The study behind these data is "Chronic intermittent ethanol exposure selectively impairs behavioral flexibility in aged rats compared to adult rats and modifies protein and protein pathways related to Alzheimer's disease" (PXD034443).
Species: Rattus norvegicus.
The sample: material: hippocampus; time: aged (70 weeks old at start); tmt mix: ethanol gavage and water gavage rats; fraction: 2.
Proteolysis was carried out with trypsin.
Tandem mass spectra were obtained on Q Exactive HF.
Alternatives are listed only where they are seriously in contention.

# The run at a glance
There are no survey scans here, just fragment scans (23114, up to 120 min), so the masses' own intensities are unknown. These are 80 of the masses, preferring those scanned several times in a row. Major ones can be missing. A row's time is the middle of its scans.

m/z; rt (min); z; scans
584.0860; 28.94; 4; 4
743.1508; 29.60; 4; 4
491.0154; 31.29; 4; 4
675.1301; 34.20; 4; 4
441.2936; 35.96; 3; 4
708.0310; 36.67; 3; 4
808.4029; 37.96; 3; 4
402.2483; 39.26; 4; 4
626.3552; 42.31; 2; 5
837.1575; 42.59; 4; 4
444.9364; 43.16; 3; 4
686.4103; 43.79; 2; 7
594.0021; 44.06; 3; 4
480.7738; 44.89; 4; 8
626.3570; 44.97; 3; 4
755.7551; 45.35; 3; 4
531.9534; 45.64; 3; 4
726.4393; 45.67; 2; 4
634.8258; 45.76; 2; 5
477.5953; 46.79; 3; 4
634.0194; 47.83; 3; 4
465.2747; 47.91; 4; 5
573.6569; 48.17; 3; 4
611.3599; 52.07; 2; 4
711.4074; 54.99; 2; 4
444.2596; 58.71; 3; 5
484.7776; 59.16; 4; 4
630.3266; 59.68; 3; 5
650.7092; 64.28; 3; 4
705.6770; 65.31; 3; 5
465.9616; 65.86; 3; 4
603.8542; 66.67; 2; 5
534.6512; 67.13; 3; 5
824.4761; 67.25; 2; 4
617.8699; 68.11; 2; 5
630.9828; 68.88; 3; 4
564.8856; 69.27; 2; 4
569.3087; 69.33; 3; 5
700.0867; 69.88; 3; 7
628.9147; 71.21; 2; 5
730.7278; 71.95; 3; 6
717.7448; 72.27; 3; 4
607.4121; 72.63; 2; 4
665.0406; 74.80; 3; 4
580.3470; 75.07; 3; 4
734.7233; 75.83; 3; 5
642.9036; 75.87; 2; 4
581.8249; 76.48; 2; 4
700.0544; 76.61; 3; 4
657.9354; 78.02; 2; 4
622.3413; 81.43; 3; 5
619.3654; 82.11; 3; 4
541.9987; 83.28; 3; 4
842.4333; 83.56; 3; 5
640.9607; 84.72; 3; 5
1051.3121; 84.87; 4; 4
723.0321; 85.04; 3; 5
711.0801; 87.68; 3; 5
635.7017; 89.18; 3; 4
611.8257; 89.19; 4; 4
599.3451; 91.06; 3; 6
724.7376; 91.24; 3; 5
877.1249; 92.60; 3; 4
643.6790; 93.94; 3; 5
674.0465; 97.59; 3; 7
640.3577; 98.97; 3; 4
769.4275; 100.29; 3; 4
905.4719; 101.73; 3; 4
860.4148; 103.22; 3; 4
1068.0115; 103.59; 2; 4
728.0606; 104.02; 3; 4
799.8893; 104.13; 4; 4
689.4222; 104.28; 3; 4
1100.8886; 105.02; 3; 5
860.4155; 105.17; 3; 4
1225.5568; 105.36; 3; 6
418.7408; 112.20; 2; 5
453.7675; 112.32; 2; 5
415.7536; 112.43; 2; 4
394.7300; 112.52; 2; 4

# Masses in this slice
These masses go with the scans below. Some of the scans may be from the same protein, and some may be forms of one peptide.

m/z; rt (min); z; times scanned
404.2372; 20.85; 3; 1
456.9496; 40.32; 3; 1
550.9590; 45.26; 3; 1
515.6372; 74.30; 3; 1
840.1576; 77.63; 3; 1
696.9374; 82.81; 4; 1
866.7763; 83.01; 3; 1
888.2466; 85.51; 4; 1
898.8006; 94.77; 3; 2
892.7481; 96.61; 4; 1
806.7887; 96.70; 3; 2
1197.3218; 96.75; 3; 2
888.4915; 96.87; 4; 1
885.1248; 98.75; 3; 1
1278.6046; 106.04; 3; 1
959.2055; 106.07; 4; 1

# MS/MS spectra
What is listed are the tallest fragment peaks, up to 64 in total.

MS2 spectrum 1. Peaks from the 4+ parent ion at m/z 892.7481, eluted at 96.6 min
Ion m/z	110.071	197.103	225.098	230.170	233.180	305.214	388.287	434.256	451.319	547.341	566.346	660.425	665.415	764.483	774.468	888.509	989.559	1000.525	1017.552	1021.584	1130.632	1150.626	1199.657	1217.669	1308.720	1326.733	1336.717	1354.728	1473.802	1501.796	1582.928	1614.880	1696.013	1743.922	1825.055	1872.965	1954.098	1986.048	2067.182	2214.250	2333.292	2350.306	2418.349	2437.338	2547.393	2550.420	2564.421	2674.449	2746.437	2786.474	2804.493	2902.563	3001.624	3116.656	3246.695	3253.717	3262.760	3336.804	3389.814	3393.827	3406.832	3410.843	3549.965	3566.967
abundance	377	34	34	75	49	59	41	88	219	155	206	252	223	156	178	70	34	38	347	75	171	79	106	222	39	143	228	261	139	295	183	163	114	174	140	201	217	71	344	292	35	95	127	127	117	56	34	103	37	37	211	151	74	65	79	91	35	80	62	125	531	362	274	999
Proposed peptides:
1. [+304.2071]-ELINNELSHFLEEIK[+304.2071]EQEVVDK[+304.2071], 0.99
Source protein: Protein S100-B (S100b, P04631)
Assignments: 110.07 (immonium H); 197.10 (internal-SH-CO); 225.10 (internal-SH); 305.21 (whole tag); 434.26 (b1); 451.32 (y1); 547.34 (b2); 566.35 (y2); 660.43 (b3); 665.42 (y3); 764.48 (y4); 774.47 (b4); 888.51 (b5); 989.56 (a6); 1000.53 (b6-NH3); 1017.55 (b6); 1021.58 (y6); 1130.63 (b7); 1150.63 (y7); 1199.66 (b8-H2O); 1217.67 (b8); 1326.73 (a9); 1336.72 (b9-H2O); 1354.73 (b9); 1473.80 (a10); 1501.80 (b10); 1582.93 (y8); 1614.88 (b11); 1696.01 (y9); 1743.92 (b12); 1825.06 (y10); 1872.97 (b13); 1954.10 (y11); 1986.05 (b14); 2067.18 (y12); 2214.25 (y13); 2333.29 (y14-H2O); 2418.35 (b15); 2547.39 (b16); 2786.47 (b18-H2O); 2804.49 (b18)

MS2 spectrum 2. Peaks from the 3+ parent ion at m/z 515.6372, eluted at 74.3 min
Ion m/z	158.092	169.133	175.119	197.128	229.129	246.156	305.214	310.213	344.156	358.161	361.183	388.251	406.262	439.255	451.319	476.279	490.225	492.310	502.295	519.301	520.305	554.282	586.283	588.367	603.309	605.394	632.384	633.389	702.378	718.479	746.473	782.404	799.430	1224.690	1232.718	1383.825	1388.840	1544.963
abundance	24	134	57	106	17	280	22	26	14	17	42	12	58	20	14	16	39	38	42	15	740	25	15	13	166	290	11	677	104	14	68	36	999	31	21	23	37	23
Proposed peptides:
1. [+304.2071]-TNIIPVIEDAR, 0.90
2. [+304.2071]-TNIIPVLEDAR, 0.10
Source protein: rRNA 2'-O-methyltransferase fibrillarin (Fbl, P22509)
Assignments for the leading candidate: 158.09 (y1-NH3); 169.13 (internal-PV-CO); 175.12 (y1); 197.13 (internal-PV); 229.13 (y2-NH3); 246.16 (y2); 305.21 (whole tag); 310.21 (internal-IPV); 344.16 (y3-NH3); 358.16 (internal-IED); 361.18 (y3); 406.26 (b1); 439.26 (internal-PVIE); 490.23 (y4); 492.31 (a2); 502.30 (b2-H2O); 520.31 (b2); 554.28 (internal-PVIED); 586.28 (y5-NH3); 603.31 (y5); 605.39 (a3); 633.39 (b3); 702.38 (y6); 718.48 (a4); 746.47 (b4); 782.40 (y7-NH3); 799.43 (y7)

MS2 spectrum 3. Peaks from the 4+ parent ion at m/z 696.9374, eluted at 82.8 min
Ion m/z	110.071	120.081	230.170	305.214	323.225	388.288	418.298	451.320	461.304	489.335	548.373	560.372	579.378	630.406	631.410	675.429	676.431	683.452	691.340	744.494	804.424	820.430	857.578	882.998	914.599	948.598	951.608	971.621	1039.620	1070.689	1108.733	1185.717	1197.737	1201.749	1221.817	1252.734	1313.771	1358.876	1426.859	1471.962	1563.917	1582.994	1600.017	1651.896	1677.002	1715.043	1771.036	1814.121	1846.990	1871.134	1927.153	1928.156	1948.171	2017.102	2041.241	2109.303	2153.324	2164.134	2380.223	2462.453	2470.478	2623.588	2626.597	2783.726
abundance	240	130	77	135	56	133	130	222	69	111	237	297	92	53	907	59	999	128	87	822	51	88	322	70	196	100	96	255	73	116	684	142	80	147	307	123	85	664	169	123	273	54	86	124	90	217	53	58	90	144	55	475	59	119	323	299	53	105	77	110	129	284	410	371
Proposed peptides:
1. [+304.2071]-LAAAILGGVDQIHIK[+304.2071]PGAK[+304.2071], 0.99
Source protein: rRNA 2'-O-methyltransferase fibrillarin (Fbl, P22509)
Assignments: 110.07 (immonium H); 305.21 (whole tag); 418.30 (b1); 451.32 (y1); 489.34 (b2); 560.37 (b3); 579.38 (y3); 631.41 (b4); 676.43 (y4); 683.45 (internal-HIK[+304.2071]); 744.49 (b5); 857.58 (b6); 914.60 (b7); 971.62 (b8); 1070.69 (b9); 1108.73 (y5); 1185.72 (b10); 1221.82 (y6); 1313.77 (b11); 1358.88 (y7); 1426.86 (b12); 1471.96 (y8); 1563.92 (b13); 1582.99 (y9-NH3); 1600.02 (y9); 1677.00 (b14); 1715.04 (y10); 1814.12 (y11); 1871.13 (y12); 1928.16 (y13); 2041.24 (y14); 2109.30 (b15)

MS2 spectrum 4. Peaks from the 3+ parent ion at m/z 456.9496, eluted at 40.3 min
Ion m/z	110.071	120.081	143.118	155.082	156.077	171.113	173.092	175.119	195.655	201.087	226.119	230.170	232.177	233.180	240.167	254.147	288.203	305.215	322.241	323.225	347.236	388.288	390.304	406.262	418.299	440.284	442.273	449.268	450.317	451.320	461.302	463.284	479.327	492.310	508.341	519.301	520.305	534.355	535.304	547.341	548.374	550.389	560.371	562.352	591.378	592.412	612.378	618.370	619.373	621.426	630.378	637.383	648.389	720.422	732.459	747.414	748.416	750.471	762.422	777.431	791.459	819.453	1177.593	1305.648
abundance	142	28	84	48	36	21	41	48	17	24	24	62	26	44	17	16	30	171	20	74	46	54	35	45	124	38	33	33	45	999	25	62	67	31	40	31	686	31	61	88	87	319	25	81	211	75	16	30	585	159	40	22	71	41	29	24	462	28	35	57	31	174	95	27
Proposed peptides:
1. [+304.2071]-TGGVEAVK[+304.2071], 0.99
Source protein: Actin nucleation-promoting factor WASL (Wasl, O08816)
Assignments: 143.12 (internal-AV-CO); 171.11 (internal-AV); 173.09 (internal-EA-CO); 201.09 (internal-EA); 305.22 (whole tag); 406.26 (b1); 451.32 (y1); 463.28 (b2); 492.31 (a3); 520.31 (b3); 550.39 (y2); 591.38 (a4); 619.37 (b4); 621.43 (y3); 720.42 (a5); 732.46 (y4-H2O); 748.42 (b5); 750.47 (y4); 791.46 (a6); 819.45 (b6)

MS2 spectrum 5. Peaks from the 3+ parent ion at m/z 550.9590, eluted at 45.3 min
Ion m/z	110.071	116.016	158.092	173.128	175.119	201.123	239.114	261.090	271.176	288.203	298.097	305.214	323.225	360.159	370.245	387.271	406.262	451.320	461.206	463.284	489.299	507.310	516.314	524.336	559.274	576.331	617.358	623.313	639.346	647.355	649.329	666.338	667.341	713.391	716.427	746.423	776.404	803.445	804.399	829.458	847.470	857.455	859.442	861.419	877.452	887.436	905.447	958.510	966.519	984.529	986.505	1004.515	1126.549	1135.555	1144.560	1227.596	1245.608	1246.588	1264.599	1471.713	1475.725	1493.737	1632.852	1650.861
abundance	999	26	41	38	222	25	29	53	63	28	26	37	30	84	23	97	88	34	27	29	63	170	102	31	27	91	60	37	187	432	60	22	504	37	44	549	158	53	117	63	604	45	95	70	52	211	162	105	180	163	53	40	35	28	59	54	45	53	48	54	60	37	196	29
Proposed peptides:
1. [+304.2071]-TTC[+57.0215]HTVMEVLR, 0.99
Source protein: Serine/threonine-protein kinase mTOR (Mtor, P42346)
Assignments: 110.07 (immonium H); 158.09 (y1-NH3); 173.13 (internal-TV-CO); 175.12 (y1); 201.12 (internal-TV); 239.11 (internal-HT); 261.09 (internal-ME); 271.18 (y2-NH3); 288.20 (y2); 298.10 (internal-C[+57.0215]H); 305.21 (whole tag); 360.16 (internal-VME); 370.25 (y3-NH3); 387.27 (y3); 406.26 (b1); 461.21 (internal-TVME); 489.30 (b2-H2O); 507.31 (b2); 516.31 (y4); 559.27 (b7-H2O++); 623.31 (y10++); 639.35 (a3); 647.36 (y5); 649.33 (b3-H2O); 667.34 (b3); 746.42 (y6); 776.40 (a4); 804.40 (b4); 829.46 (y7-H2O); 847.47 (y7); 877.45 (a5); 887.44 (b5-H2O); 905.45 (b5); 966.52 (y8-H2O); 984.53 (y8); 986.51 (b6-H2O); 1004.52 (b6); 1126.55 (y9-H2O); 1135.56 (b7); 1144.56 (y9); 1227.60 (y10-H2O); 1245.61 (y10); 1246.59 (b8-H2O); 1264.60 (b8); 1650.86 (precursor)

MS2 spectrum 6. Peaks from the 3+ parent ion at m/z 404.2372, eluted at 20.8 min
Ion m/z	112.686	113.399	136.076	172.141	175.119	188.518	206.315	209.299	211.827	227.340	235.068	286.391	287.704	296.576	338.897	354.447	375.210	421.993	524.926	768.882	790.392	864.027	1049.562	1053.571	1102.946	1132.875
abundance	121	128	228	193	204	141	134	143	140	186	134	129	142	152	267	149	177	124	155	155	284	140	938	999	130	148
Proposed peptides: no peptide assigned

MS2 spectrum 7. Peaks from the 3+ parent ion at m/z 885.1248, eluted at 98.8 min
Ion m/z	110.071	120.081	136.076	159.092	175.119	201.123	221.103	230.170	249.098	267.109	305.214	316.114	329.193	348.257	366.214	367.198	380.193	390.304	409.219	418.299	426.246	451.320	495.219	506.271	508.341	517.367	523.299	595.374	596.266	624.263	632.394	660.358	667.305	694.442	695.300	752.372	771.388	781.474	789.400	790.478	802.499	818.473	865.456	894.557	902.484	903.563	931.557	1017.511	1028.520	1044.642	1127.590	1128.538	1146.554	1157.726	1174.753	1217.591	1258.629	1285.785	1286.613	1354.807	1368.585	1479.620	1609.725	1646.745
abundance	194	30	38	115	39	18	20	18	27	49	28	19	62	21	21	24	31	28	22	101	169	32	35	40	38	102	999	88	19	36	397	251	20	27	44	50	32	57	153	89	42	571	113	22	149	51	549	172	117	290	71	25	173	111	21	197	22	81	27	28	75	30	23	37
Proposed peptides:
1. [+304.2071]-LVDWIILQC[+47.9847]AEDIEHPPPGR, 0.90
Source protein: Transgelin-3 (Tagln3, P37805)
Assignments: 110.07 (immonium H); 159.09 (immonium W); 175.12 (y1); 249.10 (internal-EH-H2O); 267.11 (internal-EH); 305.21 (whole tag); 316.11 (internal-AED); 329.19 (y3); 380.19 (internal-IEH); 390.30 (a1); 409.22 (y4-NH3); 418.30 (b1); 426.25 (y4); 495.22 (internal-DIEH); 506.27 (y5-NH3); 517.37 (b2); 523.30 (y5); 632.39 (b3); 660.36 (y6); 771.39 (y7-H2O); 789.40 (y7); 790.48 (a4); 818.47 (b4); 902.48 (y8); 903.56 (a5); 931.56 (b5); 1017.51 (y9); 1044.64 (b6); 1128.54 (y10-H2O); 1146.55 (y10); 1157.73 (b7); 1217.59 (y11); 1285.79 (b8); 1368.59 (y12); 1479.62 (y13-NH3); 1609.73 (y14)

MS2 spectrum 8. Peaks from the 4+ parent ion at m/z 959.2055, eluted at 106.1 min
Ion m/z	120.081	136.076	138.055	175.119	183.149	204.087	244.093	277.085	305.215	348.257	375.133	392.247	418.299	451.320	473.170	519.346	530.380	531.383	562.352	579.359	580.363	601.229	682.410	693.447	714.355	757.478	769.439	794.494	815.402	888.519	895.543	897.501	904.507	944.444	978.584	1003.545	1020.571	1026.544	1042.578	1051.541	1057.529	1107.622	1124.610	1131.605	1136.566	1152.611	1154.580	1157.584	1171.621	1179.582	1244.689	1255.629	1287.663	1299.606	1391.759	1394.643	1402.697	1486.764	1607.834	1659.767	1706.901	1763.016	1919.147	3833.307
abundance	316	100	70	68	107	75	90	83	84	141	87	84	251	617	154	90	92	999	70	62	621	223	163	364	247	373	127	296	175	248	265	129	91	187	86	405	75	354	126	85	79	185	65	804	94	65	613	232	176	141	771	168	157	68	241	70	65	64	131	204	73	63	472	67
Proposed peptides:
1. [+304.2071]-LTYSQEMC[+57.0215]DNIQDMLGDLFTPIETPEAQNR, 0.99
Source protein: Syntaxin binding protein 5L (Stxbp5l, D3ZU84)
Assignments: 120.08 (immonium F); 136.08 (immonium Y); 175.12 (y1); 305.22 (whole tag); 375.13 (internal-QDM); 418.30 (b1); 519.35 (b2); 682.41 (b3); 714.36 (y6); 769.44 (b4); 815.40 (y7); 897.50 (b5); 944.44 (y8); 1026.54 (b6); 1057.53 (y9); 1136.57 (y10-H2O); 1154.58 (y10); 1157.58 (b7); 1255.63 (y11); 1299.61 (b8-H2O); 1402.70 (y12); 1659.77 (b11)

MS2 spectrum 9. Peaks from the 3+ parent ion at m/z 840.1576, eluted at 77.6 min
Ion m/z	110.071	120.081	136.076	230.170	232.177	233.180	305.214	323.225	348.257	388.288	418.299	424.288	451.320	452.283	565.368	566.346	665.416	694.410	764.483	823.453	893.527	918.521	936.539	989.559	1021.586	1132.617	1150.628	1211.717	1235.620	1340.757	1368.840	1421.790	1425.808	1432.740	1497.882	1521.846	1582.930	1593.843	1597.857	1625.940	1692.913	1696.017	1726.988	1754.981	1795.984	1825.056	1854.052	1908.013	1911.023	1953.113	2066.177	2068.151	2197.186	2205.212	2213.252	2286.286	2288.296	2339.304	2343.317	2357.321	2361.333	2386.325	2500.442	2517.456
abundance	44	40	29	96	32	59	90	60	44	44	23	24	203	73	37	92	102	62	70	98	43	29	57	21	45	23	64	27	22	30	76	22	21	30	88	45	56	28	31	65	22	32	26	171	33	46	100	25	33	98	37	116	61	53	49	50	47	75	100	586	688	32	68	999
Compared with scan 1, this peptide measures about 1049.51 Da lighter. The peaks in common include scan 1's y2, y3, y4, y6, y7, y8, y9 and y10. Moved by the same mass: that scan's b10 to 452.28 (b1 here), b11 to 565.37 (b2 here), b12 to 694.41 (b3 here), b13 to 823.45 (b4 here), b14 to 936.54 (b5 here).
Proposed peptides:
1. [+304.2071]-FLEEIK[+304.2071]EQEVVDK[+304.2071], 0.99
Source protein: Protein S100-B (S100b, P04631)
Assignments: 120.08 (immonium F); 305.21 (whole tag); 424.29 (a1); 451.32 (y1); 452.28 (b1); 565.37 (b2); 566.35 (y2); 665.42 (y3); 694.41 (b3); 764.48 (y4); 823.45 (b4); 893.53 (y5); 918.52 (b5-H2O); 936.54 (b5); 1021.59 (y6); 1132.62 (y7-H2O); 1150.63 (y7); 1368.84 (b6); 1497.88 (b7); 1582.93 (y8); 1625.94 (b8); 1696.02 (y9); 1726.99 (a9); 1754.98 (b9); 1825.06 (y10); 1854.05 (b10); 1953.11 (b11); 2068.15 (b12)

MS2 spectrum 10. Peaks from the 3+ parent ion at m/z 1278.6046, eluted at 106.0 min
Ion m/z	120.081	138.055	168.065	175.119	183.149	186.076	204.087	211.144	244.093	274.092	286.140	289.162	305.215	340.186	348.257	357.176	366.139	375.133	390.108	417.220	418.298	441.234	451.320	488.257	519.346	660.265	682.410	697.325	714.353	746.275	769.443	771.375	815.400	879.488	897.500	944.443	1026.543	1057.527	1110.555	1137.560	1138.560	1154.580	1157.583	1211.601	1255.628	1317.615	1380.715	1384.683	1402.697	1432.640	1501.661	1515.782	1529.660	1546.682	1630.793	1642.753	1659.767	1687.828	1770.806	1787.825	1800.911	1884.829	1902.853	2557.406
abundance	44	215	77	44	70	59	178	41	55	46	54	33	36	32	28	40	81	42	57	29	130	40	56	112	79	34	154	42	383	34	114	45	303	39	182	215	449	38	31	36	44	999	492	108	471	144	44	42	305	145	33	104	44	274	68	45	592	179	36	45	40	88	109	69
Same neutral mass as scan 8, at another charge and at about the same time. Shared peaks include that scan's y1, y6, y7, y8, y9, y10, y11 and y12.
Proposed peptides:
1. [+304.2071]-LTYSQEMC[+57.0215]DNIQDMLGDLFTPIETPEAQNR, 0.99
Source protein: Syntaxin binding protein 5L (Stxbp5l, D3ZU84)
Assignments: 120.08 (immonium F); 175.12 (y1); 183.15 (internal-PI-CO); 211.14 (internal-PI); 244.09 (internal-QD); 286.14 (internal-LGD); 289.16 (y2); 305.22 (whole tag); 340.19 (internal-PIE); 357.18 (internal-IQD); 375.13 (internal-QDM); 390.11 (internal-C[+57.0215]DN); 417.22 (y3); 418.30 (b1); 441.23 (internal-TPIE); 488.26 (y4); 519.35 (b2); 682.41 (b3); 697.33 (y6-NH3); 714.35 (y6); 769.44 (b4); 815.40 (y7); 879.49 (b5-H2O); 897.50 (b5); 944.44 (y8); 1026.54 (b6); 1057.53 (y9); 1137.56 (y10-NH3); 1138.56 (y10-NH3 13C); 1154.58 (y10); 1157.58 (b7); 1255.63 (y11); 1317.62 (b8); 1384.68 (y12-H2O); 1402.70 (y12); 1432.64 (b9); 1515.78 (y13); 1529.66 (b10-NH3); 1546.68 (b10); 1630.79 (y14); 1642.75 (b11-NH3); 1659.77 (b11); 1687.83 (y15); 1770.81 (b12-NH3); 1787.83 (b12); 1800.91 (y16); 1884.83 (b13-H2O); 1902.85 (b13)

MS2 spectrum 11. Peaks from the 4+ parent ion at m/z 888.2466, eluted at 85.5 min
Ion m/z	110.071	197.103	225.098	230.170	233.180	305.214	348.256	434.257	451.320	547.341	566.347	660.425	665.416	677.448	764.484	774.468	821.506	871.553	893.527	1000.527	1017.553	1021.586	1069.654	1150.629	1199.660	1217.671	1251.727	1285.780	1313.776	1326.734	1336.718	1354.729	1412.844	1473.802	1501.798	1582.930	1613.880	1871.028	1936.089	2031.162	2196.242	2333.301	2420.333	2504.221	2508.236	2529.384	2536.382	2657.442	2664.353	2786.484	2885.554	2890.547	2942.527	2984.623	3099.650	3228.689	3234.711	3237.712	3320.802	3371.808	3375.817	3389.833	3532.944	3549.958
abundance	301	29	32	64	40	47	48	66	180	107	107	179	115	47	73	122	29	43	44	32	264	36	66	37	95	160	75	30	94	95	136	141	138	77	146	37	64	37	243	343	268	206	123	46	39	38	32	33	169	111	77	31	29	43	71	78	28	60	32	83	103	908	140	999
Proposed peptides:
1. [+304.2071]-ELINNELSHFLE[-18.0106]EIK[+304.2071]EQEVVDK[+304.2071], 0.45
2. [+304.2071]-ELINNELSHFLEE[-18.0106]IK[+304.2071]EQEVVDK[+304.2071], 0.45
Source protein: Protein S100-B (S100b, P04631)
Assignments for the leading candidate: 110.07 (immonium H); 197.10 (internal-SH-CO); 225.10 (internal-SH); 305.21 (whole tag); 434.26 (b1); 451.32 (y1); 547.34 (b2); 566.35 (y2); 660.43 (b3); 665.42 (y3); 764.48 (y4); 774.47 (b4); 893.53 (y5); 1000.53 (b6-NH3); 1017.55 (b6); 1021.59 (y6); 1150.63 (y7); 1199.66 (b8-H2O); 1217.67 (b8); 1326.73 (a9); 1336.72 (b9-H2O); 1354.73 (b9); 1473.80 (a10); 1501.80 (b10); 1582.93 (y8); 1936.09 (y11); 2031.16 (y12-H2O); 2196.24 (y13); 2333.30 (y14); 2420.33 (y15); 2529.38 (b16); 2657.44 (b17); 2786.48 (b18); 2885.55 (b19); 2890.55 (y19); 2984.62 (b20); 3099.65 (b21); 3549.96 (precursor)

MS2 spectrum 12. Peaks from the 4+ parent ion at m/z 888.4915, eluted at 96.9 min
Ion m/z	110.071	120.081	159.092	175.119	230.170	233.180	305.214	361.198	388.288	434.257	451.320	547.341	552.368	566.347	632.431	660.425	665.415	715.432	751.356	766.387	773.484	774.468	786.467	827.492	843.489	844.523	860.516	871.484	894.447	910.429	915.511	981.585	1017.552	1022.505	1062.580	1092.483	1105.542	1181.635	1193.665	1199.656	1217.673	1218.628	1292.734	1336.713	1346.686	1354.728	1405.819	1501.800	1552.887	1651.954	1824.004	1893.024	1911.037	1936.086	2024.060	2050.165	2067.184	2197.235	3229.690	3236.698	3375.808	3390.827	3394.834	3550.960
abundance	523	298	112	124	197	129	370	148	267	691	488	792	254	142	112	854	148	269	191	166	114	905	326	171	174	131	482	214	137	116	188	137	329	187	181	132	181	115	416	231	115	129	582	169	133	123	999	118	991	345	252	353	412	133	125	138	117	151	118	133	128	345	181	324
Against scan 1, this peptide measures about 17.03 Da lighter. The peaks in common include scan 1's b4, b6, b8, b9, b10, y1, y2 and y3. Shifted by that mass: that scan's y12 to 2050.17, y13 to 2197.24.
Proposed peptides:
1. [+304.2071]-ELINNELSHFLEEIK[+304.2071]EQ[-17.0265]EVVDK[+304.2071], 0.60
Source protein: Protein S100-B (S100b, P04631), if the peptide is right
Assignments: 110.07 (immonium H); 120.08 (immonium F); 305.21 (whole tag); 434.26 (b1); 451.32 (y1); 547.34 (b2); 566.35 (y2); 632.43 (a3); 660.43 (b3); 665.42 (y3); 774.47 (b4); 786.47 (internal-IK[+304.2071]EQ[-17.0265]); 871.48 (b5-NH3); 1017.55 (b6); 1199.66 (b8-H2O); 1217.67 (b8); 1336.71 (b9-H2O); 1354.73 (b9); 1501.80 (b10); 2050.17 (y12); 2197.24 (y13); 3550.96 (precursor)

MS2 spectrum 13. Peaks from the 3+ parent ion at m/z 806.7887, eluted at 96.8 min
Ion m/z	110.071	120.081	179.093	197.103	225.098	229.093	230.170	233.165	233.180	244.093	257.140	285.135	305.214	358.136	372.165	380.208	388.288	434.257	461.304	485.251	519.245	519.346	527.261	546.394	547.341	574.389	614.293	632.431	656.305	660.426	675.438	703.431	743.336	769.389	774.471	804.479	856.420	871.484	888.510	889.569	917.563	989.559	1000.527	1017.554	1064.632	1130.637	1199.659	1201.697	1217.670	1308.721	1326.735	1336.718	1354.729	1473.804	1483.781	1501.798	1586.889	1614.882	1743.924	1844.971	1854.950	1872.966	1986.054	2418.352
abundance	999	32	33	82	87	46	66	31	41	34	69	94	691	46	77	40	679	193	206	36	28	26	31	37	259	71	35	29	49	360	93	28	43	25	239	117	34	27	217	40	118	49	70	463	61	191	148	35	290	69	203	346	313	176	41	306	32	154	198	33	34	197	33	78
Proposed peptides: no reliable match

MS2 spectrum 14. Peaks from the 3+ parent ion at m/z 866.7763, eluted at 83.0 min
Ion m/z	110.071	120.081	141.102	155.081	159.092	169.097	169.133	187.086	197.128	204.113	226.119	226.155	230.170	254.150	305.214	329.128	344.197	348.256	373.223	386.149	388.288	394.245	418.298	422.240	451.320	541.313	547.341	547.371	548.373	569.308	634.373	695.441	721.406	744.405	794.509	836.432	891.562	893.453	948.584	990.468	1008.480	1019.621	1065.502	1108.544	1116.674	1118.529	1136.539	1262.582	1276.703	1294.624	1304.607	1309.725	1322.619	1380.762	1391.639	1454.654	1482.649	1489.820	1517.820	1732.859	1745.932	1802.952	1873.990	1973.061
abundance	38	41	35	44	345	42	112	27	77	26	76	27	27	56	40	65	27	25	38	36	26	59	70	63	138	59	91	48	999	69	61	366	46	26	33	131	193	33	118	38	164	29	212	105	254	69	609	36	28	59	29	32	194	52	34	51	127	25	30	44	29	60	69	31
Proposed peptides:
1. [+304.2071]-LESSDGDGAWC[+57.0215]PAGPVFPK[+304.2071], 0.99
Source protein: Epithelial discoidin domain-containing receptor 1 (Ddr1, Q63474)
Assignments: 120.08 (immonium F); 141.10 (internal-PA-CO); 155.08 (internal-GP); 159.09 (immonium W); 169.10 (internal-PA); 169.13 (internal-PV-CO); 197.13 (internal-PV); 226.12 (internal-PAG); 254.15 (internal-GPV); 305.21 (whole tag); 329.13 (internal-C[+57.0215]PA); 344.20 (internal-PVF); 386.15 (internal-C[+57.0215]PAG); 418.30 (b1); 422.24 (internal-PAGPV); 451.32 (y1); 547.34 (b2); 548.37 (y2); 569.31 (internal-PAGPVF); 634.37 (b3); 695.44 (y3); 721.41 (b4); 794.51 (y4); 836.43 (b5); 891.56 (y5); 893.45 (b6); 948.58 (y6); 990.47 (b7-H2O); 1008.48 (b7); 1019.62 (y7); 1065.50 (b8); 1108.54 (a9); 1116.67 (y8); 1118.53 (b9-H2O); 1136.54 (b9); 1276.70 (y9); 1294.62 (a10); 1304.61 (b10-H2O); 1322.62 (b10); 1454.65 (a11); 1482.65 (b11)

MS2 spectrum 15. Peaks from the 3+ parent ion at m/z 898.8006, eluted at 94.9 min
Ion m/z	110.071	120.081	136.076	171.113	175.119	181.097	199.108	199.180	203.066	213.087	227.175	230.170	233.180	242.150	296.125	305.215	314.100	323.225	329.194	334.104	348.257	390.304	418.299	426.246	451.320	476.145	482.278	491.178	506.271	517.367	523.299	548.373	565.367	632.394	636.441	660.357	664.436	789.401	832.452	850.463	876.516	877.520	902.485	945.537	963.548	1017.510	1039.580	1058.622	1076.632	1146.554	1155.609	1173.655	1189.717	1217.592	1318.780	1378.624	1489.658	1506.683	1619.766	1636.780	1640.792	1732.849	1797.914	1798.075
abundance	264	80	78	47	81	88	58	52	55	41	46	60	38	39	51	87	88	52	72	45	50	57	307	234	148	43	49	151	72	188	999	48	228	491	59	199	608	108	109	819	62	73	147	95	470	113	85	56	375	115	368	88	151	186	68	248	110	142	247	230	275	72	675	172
Relative to scan 7, this peptide measures about 41.03 Da heavier. Recurring here: scan 7's y4, y5, y6, y7, y8, y9, y10 and y11.
Proposed peptides:
1. [+304.2071]-LVDW[+31.9898]IILQC[+57.0215]AEDIEHPPPGR, 0.90
Source protein: Transgelin-3 (Tagln3, P37805)
Assignments: 110.07 (immonium H); 175.12 (y1); 199.18 (internal-II-CO); 227.18 (internal-II); 242.15 (internal-LQ); 305.22 (whole tag); 329.19 (y3); 334.10 (internal-DW[+31.9898]); 390.30 (a1); 418.30 (b1); 426.25 (y4); 476.15 (internal-C[+57.0215]AED); 506.27 (y5-NH3); 517.37 (b2); 523.30 (y5); 632.39 (b3); 660.36 (y6); 789.40 (y7); 832.45 (b4-H2O); 850.46 (b4); 902.49 (y8); 945.54 (b5-H2O); 963.55 (b5); 1017.51 (y9); 1058.62 (b6-H2O); 1076.63 (b6); 1146.55 (y10); 1189.72 (b7); 1217.59 (y11)

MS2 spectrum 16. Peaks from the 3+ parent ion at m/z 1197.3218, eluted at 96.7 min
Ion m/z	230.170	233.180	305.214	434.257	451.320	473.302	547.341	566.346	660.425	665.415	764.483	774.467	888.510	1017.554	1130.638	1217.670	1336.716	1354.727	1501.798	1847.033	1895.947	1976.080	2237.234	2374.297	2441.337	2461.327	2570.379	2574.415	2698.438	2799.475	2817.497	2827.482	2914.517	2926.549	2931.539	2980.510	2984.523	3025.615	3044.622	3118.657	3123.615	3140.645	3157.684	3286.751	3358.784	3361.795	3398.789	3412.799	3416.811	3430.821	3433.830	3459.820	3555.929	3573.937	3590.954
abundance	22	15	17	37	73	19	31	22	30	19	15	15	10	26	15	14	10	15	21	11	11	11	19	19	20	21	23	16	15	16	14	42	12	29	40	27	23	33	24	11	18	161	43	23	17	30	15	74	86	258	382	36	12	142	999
Proposed peptides:
1. [+304.2071]-ELINNELSHFLEEIK[+304.2071]EQEVVDK[+304.2071] with a sodium ion in place of a proton (+21.982 Da) (unlocalised), 0.40
Source protein: Protein S100-B (S100b, P04631), if the peptide is right
Assignments: 305.21 (whole tag); 434.26 (b1); 451.32 (y1); 547.34 (b2); 566.35 (y2); 660.43 (b3); 665.42 (y3); 764.48 (y4); 774.47 (b4); 888.51 (b5); 1017.55 (b6); 1130.64 (b7); 1217.67 (b8); 1336.72 (b9-H2O); 1354.73 (b9); 1501.80 (b10); 1847.03 (y10); 1976.08 (y11); 2799.48 (y18-NH3); 3025.62 (y20-H2O)

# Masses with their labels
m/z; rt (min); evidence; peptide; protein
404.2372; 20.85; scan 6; unknown; -
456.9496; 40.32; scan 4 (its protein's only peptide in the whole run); [+304.2071]-TGGVEAVK[+304.2071]; Wasl (rests on one peptide)
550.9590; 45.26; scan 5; [+304.2071]-TTC[+57.0215]HTVMEVLR; Mtor
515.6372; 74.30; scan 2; [+304.2071]-TNIIPVIEDAR; Fbl
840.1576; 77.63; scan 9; [+304.2071]-FLEEIK[+304.2071]EQEVVDK[+304.2071]; S100b
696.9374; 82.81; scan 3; [+304.2071]-LAAAILGGVDQIHIK[+304.2071]PGAK[+304.2071]; Fbl
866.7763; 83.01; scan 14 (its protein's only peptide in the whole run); [+304.2071]-LESSDGDGAWC[+57.0215]PAGPVFPK[+304.2071]; Ddr1 (rests on one peptide)
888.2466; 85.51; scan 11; [+304.2071]-ELINNELSHFLE[-18.0106]EIK[+304.2071]EQEVVDK[+304.2071] (site uncertain); S100b
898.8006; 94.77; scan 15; [+304.2071]-LVDW[+31.9898]IILQC[+57.0215]AEDIEHPPPGR; Tagln3
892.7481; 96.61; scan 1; [+304.2071]-ELINNELSHFLEEIK[+304.2071]EQEVVDK[+304.2071]; S100b
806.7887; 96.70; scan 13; unknown; -
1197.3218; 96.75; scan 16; [+304.2071]-ELINNELSHFLEEIK[+304.2071]EQEVVDK[+304.2071] plus a sodium ion in place of a proton (+21.982 Da), site not determined (only a guess); S100b, if the peptide is right
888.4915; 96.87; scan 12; [+304.2071]-ELINNELSHFLEEIK[+304.2071]EQ[-17.0265]EVVDK[+304.2071] (uncertain); S100b, if the peptide is right
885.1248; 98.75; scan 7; [+304.2071]-LVDWIILQC[+47.9847]AEDIEHPPPGR; Tagln3
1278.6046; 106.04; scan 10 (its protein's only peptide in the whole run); [+304.2071]-LTYSQEMC[+57.0215]DNIQDMLGDLFTPIETPEAQNR; Stxbp5l (rests on one peptide)
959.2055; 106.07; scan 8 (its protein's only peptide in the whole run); [+304.2071]-LTYSQEMC[+57.0215]DNIQDMLGDLFTPIETPEAQNR; Stxbp5l (rests on one peptide)

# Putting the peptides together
- Scans 1, 9 and 11: 2 peptides of Protein S100-B (S100b, P04631). These scans cover residues 35-56 of its 92 residues. Scans 12 and 16 may belong here too.
- Scans 2 and 3: 2 peptides of rRNA 2'-O-methyltransferase fibrillarin (Fbl, P22509). These scans cover residues 150-168 and 214-224 of its 327 residues.